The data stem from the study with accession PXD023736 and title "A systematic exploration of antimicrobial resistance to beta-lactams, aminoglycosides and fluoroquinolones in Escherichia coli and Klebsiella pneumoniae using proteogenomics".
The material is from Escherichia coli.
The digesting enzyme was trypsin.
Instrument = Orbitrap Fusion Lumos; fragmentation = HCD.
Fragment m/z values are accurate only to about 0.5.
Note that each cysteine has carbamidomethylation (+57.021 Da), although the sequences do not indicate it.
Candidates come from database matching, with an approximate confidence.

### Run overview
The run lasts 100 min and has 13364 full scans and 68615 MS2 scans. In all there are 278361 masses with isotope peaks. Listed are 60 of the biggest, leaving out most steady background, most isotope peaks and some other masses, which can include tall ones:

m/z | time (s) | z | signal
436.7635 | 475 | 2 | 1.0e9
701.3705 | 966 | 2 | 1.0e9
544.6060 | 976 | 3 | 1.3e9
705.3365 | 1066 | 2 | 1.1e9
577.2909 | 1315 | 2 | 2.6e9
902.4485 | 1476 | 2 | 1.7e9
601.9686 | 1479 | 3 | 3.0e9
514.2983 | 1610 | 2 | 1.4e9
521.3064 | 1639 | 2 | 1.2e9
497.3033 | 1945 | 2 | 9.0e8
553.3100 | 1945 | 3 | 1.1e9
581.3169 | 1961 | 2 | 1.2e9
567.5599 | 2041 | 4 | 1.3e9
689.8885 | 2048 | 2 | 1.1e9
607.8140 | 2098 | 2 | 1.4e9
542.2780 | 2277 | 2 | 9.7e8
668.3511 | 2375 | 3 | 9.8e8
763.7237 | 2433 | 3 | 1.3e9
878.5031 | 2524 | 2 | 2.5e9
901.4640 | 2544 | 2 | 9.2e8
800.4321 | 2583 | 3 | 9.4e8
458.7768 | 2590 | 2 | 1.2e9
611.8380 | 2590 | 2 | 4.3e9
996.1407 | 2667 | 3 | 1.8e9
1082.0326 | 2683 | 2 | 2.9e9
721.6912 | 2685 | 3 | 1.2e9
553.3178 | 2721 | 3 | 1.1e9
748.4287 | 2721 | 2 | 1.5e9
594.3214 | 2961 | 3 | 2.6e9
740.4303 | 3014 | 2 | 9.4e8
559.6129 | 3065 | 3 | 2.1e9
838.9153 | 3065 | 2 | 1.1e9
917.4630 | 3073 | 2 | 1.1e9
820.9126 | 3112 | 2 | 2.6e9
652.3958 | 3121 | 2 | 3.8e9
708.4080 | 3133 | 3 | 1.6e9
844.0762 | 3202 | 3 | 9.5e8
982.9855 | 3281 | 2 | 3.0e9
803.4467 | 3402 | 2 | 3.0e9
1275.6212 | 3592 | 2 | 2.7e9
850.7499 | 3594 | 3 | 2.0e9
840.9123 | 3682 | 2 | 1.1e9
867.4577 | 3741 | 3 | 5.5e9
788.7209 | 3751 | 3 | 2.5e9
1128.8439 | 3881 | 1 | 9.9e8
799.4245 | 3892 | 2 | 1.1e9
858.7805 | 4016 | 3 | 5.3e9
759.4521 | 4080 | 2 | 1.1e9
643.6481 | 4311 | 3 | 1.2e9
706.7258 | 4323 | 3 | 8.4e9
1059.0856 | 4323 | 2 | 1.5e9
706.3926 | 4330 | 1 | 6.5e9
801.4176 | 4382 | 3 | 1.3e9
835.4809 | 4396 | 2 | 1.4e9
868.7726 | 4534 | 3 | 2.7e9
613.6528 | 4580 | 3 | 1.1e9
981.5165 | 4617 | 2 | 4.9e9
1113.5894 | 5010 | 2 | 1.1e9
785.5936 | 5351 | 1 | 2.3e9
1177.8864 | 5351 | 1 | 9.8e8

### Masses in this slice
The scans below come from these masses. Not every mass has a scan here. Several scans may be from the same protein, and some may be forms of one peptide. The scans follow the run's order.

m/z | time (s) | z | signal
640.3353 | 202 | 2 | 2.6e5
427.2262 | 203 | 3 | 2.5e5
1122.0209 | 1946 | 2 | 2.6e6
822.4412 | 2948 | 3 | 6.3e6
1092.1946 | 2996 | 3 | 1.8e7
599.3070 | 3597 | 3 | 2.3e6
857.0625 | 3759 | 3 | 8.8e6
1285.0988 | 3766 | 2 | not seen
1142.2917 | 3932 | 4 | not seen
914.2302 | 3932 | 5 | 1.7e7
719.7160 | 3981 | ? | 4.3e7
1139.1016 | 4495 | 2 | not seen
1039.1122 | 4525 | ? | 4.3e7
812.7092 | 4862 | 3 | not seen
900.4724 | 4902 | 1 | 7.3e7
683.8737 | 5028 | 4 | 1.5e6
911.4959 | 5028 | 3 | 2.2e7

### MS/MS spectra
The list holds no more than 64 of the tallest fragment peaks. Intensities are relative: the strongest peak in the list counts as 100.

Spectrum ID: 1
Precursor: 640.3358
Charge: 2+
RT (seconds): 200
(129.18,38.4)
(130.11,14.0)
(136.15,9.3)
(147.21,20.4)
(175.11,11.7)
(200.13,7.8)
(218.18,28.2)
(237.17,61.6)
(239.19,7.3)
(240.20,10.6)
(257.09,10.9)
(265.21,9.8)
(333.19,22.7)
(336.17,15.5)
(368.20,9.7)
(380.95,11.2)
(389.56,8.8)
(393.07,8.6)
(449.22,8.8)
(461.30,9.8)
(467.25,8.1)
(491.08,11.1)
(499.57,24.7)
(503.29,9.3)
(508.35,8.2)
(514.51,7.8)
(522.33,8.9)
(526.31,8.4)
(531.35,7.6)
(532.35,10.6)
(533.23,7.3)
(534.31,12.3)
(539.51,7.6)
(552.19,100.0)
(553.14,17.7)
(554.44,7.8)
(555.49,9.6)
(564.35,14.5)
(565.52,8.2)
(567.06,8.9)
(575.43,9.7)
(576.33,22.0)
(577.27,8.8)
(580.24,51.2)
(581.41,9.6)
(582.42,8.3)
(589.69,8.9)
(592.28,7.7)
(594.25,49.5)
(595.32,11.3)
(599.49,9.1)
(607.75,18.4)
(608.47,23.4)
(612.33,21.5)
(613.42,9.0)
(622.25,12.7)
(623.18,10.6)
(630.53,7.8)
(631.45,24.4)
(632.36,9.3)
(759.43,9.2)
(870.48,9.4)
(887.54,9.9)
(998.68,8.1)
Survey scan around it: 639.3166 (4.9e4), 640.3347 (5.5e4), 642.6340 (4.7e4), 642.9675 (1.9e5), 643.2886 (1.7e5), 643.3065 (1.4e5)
Putative peptide: TYQQQVAKN(deam)AK [near certain]
Source protein: Serine hydroxymethyltransferase (glyA, Q8XA55)
Peak annotations: 129.18 y1-H2O, 136.15 immonium Y, 147.21 y1, 200.13 y2-H2O, 218.18 y2, 237.17 a2, 265.21 b2, 333.19 y3, 393.07 b3, 461.30 y4, 503.29 b4-H2O, 508.35 y9(2+), 514.51 y5-H2O, 532.35 y5, 759.43 y7, 870.48 y8-NH3, 887.54 y8

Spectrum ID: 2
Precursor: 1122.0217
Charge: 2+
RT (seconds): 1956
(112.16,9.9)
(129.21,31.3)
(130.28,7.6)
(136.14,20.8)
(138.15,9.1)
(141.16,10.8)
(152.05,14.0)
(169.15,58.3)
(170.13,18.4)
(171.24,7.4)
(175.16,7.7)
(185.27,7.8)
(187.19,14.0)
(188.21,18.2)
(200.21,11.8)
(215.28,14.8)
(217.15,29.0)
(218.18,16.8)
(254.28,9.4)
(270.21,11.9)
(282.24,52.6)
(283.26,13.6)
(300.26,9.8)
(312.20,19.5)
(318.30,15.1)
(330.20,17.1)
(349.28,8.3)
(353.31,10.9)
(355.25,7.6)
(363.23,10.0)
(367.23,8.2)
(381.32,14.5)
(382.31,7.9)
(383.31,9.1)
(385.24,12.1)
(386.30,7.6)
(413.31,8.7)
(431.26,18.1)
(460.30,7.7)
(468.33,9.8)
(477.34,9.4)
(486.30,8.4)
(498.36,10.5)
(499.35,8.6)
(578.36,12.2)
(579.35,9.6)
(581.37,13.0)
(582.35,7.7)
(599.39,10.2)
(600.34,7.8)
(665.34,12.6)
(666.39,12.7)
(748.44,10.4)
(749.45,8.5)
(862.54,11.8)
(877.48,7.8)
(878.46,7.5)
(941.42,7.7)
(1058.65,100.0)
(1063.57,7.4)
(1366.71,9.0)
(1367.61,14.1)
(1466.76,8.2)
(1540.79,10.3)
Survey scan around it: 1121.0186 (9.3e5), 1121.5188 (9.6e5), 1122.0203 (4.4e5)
Putative peptide: QAYKPDPEASFSWSANTSTR [very likely]
Source protein: Uncharacterized protein YjbD (yjbD, P32685)
Peak annotations: 136.14 immonium Y, 175.16 y1, 200.21 b2, 363.23 y3 or b3, 578.36 y5, 1540.79 y14

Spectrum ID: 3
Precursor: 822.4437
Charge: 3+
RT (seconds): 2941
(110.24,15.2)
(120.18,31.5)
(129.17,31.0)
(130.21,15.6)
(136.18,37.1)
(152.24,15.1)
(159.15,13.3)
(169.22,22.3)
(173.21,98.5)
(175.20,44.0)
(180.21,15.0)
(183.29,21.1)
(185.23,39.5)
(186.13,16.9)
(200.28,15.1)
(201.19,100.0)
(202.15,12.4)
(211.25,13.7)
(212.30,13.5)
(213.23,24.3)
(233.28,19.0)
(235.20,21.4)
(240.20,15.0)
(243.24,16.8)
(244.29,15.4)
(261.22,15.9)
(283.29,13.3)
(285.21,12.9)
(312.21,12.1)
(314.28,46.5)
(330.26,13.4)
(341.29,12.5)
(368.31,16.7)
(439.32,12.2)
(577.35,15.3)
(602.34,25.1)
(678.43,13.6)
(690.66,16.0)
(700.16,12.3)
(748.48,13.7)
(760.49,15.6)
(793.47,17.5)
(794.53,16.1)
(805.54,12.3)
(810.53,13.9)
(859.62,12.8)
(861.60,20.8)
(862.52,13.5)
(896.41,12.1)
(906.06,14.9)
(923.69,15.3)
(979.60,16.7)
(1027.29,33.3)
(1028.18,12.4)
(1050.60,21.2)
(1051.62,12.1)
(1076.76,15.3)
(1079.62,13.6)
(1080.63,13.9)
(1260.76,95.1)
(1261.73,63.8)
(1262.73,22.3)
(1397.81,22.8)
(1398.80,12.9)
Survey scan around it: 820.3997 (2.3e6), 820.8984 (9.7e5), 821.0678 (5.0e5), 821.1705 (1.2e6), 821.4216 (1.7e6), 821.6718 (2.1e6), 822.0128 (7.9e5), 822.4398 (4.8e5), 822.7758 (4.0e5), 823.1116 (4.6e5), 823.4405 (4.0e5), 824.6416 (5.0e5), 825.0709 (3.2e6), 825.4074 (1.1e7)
Putative peptide: TVLVGNAAQTLHPIAGQGFNLGMR [near certain]
Source protein: 2-octaprenyl-6-methoxyphenol hydroxylase (ubiH, P25534)
Peak annotations: 110.24 immonium H, 120.18 immonium F, 173.21 a2, 175.20 y1, 201.19 b2, 314.28 b3, 861.60 y16-H2O(2+), 906.06 y17(2+), 979.60 y9, 1027.29 y20(2+), 1050.60 y10, 1076.76 y21(2+), 1080.63 b22(2+), 1260.76 y12, 1261.73 y12+i, 1397.81 y13, 1398.80 y13+i

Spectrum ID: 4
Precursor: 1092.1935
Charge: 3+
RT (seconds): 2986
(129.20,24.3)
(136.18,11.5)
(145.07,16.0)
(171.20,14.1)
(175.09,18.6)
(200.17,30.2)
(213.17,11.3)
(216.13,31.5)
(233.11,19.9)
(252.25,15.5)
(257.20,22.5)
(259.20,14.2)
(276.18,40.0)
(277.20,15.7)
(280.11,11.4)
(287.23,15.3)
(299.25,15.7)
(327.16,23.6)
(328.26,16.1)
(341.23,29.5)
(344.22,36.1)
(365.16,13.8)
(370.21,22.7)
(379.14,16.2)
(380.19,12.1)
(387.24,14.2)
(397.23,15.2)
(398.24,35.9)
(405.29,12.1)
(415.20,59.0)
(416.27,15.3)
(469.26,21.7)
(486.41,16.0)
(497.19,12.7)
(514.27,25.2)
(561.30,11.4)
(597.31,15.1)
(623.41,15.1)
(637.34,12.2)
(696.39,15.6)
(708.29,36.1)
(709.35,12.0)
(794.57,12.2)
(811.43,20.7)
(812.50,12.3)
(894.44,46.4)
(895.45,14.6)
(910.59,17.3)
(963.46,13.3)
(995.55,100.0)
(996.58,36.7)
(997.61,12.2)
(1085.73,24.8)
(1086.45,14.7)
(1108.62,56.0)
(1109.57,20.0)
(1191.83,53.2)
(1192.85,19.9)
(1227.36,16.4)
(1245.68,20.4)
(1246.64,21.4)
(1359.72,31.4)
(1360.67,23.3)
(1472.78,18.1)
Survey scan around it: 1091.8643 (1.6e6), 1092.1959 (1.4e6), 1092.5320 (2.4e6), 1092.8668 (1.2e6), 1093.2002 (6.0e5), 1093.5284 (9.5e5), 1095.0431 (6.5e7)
Putative peptide: SGAQAVCFAPDKQQVDVINHLTGEAMTETR picked at isotope +1 [very likely]
Source protein: Glyoxalase ElbB (elbB, P0ABU5)
Peak annotations: 145.07 b2, 175.09 y1, 216.13 b3, 259.20 y2-NH3, 276.18 y2, 327.16 b4-NH3, 344.22 b4, 387.24 y3-H2O or a5, 397.23 b5-H2O, 398.24 b5-NH3, 405.29 y3, 415.20 b5, 416.27 b5+i, 514.27 b6, 623.41 y11(2+), 637.34 y5, 708.29 y6, 709.35 y6+i, 794.57 b15(2+), 894.44 y8, 895.45 y8+i, 995.55 y9, 996.58 y9+i, 1085.73 y19(2+), 1086.45 b11-H2O, 1108.62 y10, 1109.57 y10+i, 1191.83 y21(2+), 1227.36 y22(2+), 1245.68 y11, 1359.72 y12, 1472.78 y13

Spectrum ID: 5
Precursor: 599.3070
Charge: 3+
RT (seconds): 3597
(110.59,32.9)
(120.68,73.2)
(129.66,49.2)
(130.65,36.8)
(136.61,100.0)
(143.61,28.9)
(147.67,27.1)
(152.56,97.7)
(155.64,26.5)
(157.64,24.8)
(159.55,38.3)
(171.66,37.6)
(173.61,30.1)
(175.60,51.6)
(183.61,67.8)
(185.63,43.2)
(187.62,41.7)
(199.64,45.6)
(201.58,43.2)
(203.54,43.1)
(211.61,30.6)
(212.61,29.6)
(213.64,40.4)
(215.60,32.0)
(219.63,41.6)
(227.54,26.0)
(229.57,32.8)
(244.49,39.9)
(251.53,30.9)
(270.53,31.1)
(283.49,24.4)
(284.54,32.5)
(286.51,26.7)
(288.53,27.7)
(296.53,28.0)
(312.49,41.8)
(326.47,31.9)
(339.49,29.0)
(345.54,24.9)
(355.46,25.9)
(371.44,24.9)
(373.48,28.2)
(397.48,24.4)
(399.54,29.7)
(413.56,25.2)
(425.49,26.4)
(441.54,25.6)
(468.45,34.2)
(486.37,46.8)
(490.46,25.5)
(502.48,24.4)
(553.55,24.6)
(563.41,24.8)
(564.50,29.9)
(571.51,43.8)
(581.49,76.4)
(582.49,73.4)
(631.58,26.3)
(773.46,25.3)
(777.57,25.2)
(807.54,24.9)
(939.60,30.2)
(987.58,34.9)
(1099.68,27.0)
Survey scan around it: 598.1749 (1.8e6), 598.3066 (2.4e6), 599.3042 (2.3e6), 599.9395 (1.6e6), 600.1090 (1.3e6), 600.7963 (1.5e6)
Putative peptide: unassigned

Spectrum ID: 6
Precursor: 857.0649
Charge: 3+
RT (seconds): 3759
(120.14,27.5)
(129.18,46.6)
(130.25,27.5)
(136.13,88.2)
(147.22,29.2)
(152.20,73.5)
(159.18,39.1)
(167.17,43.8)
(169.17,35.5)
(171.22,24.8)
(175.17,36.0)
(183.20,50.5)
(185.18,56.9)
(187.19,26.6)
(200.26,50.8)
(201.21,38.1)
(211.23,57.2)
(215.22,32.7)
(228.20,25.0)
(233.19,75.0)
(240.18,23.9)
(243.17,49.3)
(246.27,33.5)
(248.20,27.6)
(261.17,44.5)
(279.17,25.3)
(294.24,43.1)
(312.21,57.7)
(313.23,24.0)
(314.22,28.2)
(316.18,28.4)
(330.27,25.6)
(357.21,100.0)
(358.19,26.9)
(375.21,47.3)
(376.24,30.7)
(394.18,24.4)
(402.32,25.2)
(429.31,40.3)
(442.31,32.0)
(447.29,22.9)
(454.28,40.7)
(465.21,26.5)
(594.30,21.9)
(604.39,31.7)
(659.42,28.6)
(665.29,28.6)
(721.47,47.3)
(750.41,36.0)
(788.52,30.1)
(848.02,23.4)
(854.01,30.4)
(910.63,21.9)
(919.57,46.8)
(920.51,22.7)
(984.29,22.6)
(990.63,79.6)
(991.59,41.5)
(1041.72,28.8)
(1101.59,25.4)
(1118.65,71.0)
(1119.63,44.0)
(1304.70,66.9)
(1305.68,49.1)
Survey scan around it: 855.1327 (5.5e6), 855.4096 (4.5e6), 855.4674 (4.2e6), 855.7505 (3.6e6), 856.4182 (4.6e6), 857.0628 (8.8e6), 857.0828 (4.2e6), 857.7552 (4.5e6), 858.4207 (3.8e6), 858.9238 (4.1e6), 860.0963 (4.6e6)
Putative peptide: EMNIADYDAELWQAMEQEKVR [near certain]
Source protein: Serine hydroxymethyltransferase (glyA, Q8XA55)
Peak annotations: 136.13 immonium Y, 159.18 immonium W, 175.17 y1, 233.19 a2, 243.17 b2-H2O, 261.17 b2, 330.27 y5(2+), 357.21 b3-H2O, 375.21 b3, 402.32 y3, 659.42 y5, 788.52 y6, 919.57 y7, 920.51 y7+i, 990.63 y8, 991.59 y8+i, 1041.72 y17(2+), 1101.59 y9-NH3, 1118.65 y9, 1119.63 y9+i, 1304.70 y10, 1305.68 y10+i

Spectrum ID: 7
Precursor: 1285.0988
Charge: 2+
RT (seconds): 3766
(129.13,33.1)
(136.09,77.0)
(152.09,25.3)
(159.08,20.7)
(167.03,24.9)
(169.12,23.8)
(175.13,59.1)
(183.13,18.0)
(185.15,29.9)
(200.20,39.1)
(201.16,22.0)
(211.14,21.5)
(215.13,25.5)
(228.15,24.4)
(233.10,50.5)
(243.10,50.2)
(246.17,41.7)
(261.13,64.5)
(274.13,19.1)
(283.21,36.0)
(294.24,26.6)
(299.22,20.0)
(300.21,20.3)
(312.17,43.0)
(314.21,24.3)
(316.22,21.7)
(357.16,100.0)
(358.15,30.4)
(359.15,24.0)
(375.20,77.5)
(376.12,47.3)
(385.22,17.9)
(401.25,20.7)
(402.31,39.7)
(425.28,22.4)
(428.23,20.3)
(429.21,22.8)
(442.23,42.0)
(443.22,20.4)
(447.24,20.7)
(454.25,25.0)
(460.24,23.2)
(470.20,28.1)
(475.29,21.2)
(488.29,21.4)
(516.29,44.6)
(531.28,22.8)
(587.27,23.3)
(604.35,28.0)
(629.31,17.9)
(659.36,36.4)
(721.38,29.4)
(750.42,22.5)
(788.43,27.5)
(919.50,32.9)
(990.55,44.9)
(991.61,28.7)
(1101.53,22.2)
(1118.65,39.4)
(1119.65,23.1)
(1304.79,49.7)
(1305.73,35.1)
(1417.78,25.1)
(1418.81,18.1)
The same neutral mass as scan 6, at another charge and at about the same time. The peaks in common include that scan's y1, y3, y5, y6, y7, y8, y9 and y10.
Putative peptide: EMNIADYDAELWQAMEQEKVR [very likely]
Source protein: Serine hydroxymethyltransferase (glyA, Q8XA55)
Peak annotations: 136.09 immonium Y, 159.08 immonium W, 175.13 y1, 233.10 a2, 243.10 b2-H2O, 261.13 b2, 274.13 y2, 357.16 b3-H2O, 358.15 b3-H2O+i, 375.20 b3, 385.22 y3-NH3, 402.31 y3, 460.24 a4, 470.20 b4-H2O, 488.29 b4, 531.28 y4 or a5, 659.36 y5, 788.43 y6, 919.50 y7, 990.55 y8, 991.61 y8+i, 1101.53 y9-NH3, 1118.65 y9, 1119.65 y9+i, 1304.79 y10, 1305.73 y10+i, 1417.78 y11, 1418.81 y11+i

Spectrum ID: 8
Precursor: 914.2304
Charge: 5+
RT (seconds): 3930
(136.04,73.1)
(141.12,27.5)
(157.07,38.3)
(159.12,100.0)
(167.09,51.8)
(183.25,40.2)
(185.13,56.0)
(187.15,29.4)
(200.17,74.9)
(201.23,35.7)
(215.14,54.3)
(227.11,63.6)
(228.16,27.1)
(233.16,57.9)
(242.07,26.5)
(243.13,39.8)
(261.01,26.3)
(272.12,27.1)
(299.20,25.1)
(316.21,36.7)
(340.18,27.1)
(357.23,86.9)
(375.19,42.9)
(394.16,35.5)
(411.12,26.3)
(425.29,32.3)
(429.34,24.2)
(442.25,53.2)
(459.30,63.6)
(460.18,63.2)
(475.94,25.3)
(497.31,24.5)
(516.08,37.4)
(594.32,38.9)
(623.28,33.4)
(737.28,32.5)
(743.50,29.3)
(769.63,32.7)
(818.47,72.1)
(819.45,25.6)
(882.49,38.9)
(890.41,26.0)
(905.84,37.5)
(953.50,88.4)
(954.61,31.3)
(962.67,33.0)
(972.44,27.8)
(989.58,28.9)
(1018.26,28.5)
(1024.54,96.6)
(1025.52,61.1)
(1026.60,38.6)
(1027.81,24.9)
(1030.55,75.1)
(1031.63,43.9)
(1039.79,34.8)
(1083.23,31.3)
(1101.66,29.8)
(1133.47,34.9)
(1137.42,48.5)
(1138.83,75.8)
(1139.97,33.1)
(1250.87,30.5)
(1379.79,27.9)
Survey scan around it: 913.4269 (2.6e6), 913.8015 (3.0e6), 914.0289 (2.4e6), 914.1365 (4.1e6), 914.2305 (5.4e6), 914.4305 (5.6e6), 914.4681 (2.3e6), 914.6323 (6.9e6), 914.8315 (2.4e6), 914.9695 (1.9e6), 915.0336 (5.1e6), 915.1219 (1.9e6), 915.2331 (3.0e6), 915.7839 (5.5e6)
Putative peptide: EMNIADYDAELWQAMEQEKVRQEEHIELIASENYTSPR picked at isotope +1 [likely]
Source protein: Serine hydroxymethyltransferase (glyA, Q8XA55), if the peptide is right
Peak annotations: 136.04 immonium Y, 159.12 immonium W, 233.16 a2, 243.13 b2-H2O, 261.01 b2, 272.12 y2, 375.19 b3, 623.28 y5, 737.28 y6, 953.50 y8, 954.61 y8+i, 1024.54 y9, 1025.52 y9+i, 1101.66 y27(3+), 1250.87 y11, 1379.79 y12

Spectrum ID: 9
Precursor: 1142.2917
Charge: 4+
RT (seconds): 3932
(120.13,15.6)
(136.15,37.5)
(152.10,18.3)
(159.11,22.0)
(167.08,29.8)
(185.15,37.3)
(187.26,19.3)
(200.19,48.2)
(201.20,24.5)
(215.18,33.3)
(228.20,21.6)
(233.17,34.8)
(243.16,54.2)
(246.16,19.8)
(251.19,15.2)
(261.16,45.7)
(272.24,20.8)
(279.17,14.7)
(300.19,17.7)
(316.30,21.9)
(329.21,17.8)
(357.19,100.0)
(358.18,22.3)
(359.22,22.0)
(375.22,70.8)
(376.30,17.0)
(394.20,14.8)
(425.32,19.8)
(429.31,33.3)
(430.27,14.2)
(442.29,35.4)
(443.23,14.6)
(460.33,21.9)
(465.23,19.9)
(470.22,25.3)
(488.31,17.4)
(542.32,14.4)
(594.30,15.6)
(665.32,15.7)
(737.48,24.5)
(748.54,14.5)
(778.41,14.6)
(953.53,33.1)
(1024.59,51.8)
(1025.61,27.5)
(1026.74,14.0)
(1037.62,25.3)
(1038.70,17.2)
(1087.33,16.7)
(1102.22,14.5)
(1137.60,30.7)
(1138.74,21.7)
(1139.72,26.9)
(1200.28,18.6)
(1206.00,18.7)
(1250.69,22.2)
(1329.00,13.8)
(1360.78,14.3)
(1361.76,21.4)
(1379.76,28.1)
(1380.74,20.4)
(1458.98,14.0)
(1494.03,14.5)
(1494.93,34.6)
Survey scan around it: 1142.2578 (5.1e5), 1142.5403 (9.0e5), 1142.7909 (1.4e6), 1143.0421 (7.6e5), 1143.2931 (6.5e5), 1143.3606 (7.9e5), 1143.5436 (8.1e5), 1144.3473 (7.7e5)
Against scan 7, the neutral mass is about 1996.95 Da heavier. Recurring here: scan 7's b2, b3 and b4.
Putative peptide: EMNIADYDAELWQAMEQEKVRQEEHIELIASENYTSPR [near certain]
Source protein: Serine hydroxymethyltransferase (glyA, Q8XA55)
Peak annotations: 136.15 immonium Y, 159.11 immonium W, 233.17 a2, 243.16 b2-H2O, 261.16 b2, 272.24 y2, 357.19 b3-H2O, 375.22 b3, 376.30 b3+i, 442.29 y4-H2O, 443.23 y4-H2O+i, 460.33 y4, 470.22 b4-H2O, 488.31 b4, 542.32 b5-NH3, 737.48 y6, 953.53 y8, 1024.59 y9, 1025.61 y9+i, 1137.60 y10, 1138.74 y10+i, 1139.72 b19-H2O(2+), 1200.28 y20(2+), 1250.69 y11, 1329.00 y22(2+), 1361.76 y12-H2O, 1379.76 y12, 1380.74 y12+i, 1458.98 y24(2+)

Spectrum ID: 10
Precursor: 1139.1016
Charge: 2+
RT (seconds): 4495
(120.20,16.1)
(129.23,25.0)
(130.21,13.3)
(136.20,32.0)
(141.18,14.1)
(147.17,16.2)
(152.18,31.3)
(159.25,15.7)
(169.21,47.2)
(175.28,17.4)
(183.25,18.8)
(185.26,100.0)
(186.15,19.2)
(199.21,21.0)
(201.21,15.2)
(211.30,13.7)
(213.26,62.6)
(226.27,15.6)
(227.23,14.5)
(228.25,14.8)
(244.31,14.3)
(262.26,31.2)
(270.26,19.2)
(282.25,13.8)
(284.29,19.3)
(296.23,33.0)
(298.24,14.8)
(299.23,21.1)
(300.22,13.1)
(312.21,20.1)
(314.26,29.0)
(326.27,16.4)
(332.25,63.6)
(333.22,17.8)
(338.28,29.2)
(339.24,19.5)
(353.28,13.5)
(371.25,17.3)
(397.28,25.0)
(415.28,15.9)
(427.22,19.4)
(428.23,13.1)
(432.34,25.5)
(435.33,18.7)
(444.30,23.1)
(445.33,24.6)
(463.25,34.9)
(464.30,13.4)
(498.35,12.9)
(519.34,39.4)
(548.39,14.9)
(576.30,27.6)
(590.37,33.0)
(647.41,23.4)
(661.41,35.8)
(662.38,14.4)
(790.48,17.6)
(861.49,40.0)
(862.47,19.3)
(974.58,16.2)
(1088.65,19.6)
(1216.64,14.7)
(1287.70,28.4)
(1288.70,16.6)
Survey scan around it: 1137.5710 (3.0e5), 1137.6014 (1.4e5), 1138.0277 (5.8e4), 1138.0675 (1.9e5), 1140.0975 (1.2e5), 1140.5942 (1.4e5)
Putative peptide: IVTTPAYMLAQNIAEAASGIDK [very likely]
Source protein: Glyoxalase ElbB (elbB, P0ABU5)
Peak annotations: 129.23 y1-H2O, 136.20 immonium Y, 147.17 y1, 185.26 a2, 213.26 b2, 262.26 y2, 296.23 b3-H2O, 314.26 b3, 397.28 b4-H2O, 415.28 b4, 432.34 y4, 519.34 y5, 590.37 y6, 661.41 y7, 662.38 y7+i, 790.48 y8, 861.49 y9, 862.47 y9+i, 974.58 y10, 1088.65 y11, 1216.64 y12, 1287.70 y13, 1288.70 y13+i

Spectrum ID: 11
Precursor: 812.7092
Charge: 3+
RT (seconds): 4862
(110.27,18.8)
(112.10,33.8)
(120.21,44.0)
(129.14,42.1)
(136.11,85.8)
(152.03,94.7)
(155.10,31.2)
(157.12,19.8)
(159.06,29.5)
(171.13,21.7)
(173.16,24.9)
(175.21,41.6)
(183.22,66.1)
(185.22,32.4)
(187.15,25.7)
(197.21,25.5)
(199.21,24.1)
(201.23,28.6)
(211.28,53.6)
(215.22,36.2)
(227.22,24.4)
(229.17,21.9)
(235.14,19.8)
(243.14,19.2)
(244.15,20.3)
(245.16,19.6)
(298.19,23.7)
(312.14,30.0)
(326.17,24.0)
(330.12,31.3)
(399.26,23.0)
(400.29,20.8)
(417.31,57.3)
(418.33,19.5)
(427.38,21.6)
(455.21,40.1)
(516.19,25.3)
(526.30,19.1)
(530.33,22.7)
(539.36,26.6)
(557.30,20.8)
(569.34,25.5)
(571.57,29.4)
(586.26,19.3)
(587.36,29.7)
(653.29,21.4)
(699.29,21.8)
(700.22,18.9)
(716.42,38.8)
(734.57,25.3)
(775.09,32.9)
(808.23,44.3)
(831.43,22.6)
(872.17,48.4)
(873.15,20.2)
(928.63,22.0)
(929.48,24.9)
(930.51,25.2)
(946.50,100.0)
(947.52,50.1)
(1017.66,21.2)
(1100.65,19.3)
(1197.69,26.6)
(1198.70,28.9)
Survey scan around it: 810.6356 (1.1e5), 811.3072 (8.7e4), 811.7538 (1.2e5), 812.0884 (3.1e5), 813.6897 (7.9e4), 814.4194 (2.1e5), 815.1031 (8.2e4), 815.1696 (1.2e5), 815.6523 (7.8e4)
Putative peptide: ELAGWMCDVLDSIN(deam)DEAVIER [near certain]
Source protein: Serine hydroxymethyltransferase (glyA, Q8XA55)
Peak annotations: 157.12 y1-H2O, 159.06 immonium W, 175.21 y1, 215.22 a2, 243.14 b2, 399.26 y3-H2O, 417.31 y3, 418.33 y3+i, 530.33 y9(2+), 539.36 b5-H2O, 557.30 b5, 569.34 y5-H2O, 587.36 y5, 716.42 y6, 831.43 y7, 929.48 y8-NH3, 946.50 y8, 947.52 y8+i

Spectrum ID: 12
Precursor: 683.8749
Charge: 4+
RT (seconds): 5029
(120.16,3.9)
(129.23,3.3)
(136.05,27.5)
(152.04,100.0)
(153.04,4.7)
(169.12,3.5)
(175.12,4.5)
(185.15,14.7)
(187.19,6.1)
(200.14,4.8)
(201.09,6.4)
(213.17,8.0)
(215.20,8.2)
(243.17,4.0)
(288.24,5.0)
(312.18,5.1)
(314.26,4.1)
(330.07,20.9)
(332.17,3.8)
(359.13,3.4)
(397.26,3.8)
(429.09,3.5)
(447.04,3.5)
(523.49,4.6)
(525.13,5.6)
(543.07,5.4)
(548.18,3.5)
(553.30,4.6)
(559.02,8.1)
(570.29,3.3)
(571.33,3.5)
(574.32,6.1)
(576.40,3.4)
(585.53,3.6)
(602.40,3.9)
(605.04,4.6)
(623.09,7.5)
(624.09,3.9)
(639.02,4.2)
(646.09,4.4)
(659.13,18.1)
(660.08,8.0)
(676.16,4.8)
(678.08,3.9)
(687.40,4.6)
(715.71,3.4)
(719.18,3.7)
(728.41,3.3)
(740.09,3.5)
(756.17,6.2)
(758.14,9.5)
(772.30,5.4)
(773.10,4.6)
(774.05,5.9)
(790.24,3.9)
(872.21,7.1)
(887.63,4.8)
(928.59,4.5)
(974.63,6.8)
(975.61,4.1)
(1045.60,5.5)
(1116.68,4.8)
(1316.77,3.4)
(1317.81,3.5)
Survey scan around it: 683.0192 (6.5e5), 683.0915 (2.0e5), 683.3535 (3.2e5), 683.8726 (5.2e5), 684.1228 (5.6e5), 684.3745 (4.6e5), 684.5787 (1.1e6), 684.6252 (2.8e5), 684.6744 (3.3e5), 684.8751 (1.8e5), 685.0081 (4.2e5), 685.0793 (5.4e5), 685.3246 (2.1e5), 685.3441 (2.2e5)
Relative to scan 10, the neutral mass is about 455.28 Da heavier. Shared peaks include that scan's b2 and b3. Moved by the same mass: that scan's y1 to 602.40 (y5 here), y4 to 887.63 (y8 here), y5 to 974.63 (y9 here), y6 to 1045.60 (y10 here), y7 to 1116.68 (y11 here).
Putative peptide: IVTTPAYMLAQNIAEAASGIDKLVSR [near certain]
Source protein: Glyoxalase ElbB (elbB, P0ABU5)
Peak annotations: 136.05 immonium Y, 175.12 y1, 185.15 a2, 213.17 b2, 314.26 b3, 397.26 b4-H2O, 559.02 y11(2+), 602.40 y5, 659.13 y13(2+), 715.71 y14(2+), 728.41 b7-H2O, 872.21 y17(2+), 887.63 y8, 928.59 y18(2+), 974.63 y9, 975.61 y9+i, 1045.60 y10, 1116.68 y11, 1316.77 y13, 1317.81 y13+i

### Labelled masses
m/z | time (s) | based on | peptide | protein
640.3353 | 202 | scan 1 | TYQQQVAKN(deam)AK | glyA
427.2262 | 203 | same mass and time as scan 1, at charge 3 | TYQQQVAKN(deam)AK | glyA
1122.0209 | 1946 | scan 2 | QAYKPDPEASFSWSANTSTR | yjbD
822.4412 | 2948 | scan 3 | TVLVGNAAQTLHPIAGQGFNLGMR | ubiH
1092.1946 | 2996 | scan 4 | SGAQAVCFAPDKQQVDVINHLTGEAMTETR picked at isotope +1 | elbB
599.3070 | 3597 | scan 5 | not assigned | -
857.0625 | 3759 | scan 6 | EMNIADYDAELWQAMEQEKVR | glyA
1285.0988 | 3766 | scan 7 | EMNIADYDAELWQAMEQEKVR | glyA
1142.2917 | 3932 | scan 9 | EMNIADYDAELWQAMEQEKVRQEEHIELIASENYTSPR | glyA
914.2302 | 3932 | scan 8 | EMNIADYDAELWQAMEQEKVRQEEHIELIASENYTSPR picked at isotope +1 (uncertain) | glyA, if the peptide is right
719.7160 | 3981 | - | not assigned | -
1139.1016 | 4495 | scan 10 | IVTTPAYMLAQNIAEAASGIDK | elbB
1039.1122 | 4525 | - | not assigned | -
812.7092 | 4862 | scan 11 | ELAGWMCDVLDSIN(deam)DEAVIER | glyA
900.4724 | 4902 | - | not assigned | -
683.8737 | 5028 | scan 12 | IVTTPAYMLAQNIAEAASGIDKLVSR | elbB
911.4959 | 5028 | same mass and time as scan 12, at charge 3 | IVTTPAYMLAQNIAEAASGIDKLVSR | elbB

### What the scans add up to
- Scans 1, 6, 7, 9 and 11: 4 peptides of Serine hydroxymethyltransferase (glyA, Q8XA55). These scans cover residues 5-42, 286-296 and 381-401 of its 417 residues. Scan 8 may belong here too.
- Scans 4, 10 and 12: 3 peptides of Glyoxalase ElbB (elbB, P0ABU5). These scans cover residues 32-61 and 186-211 of its 217 residues.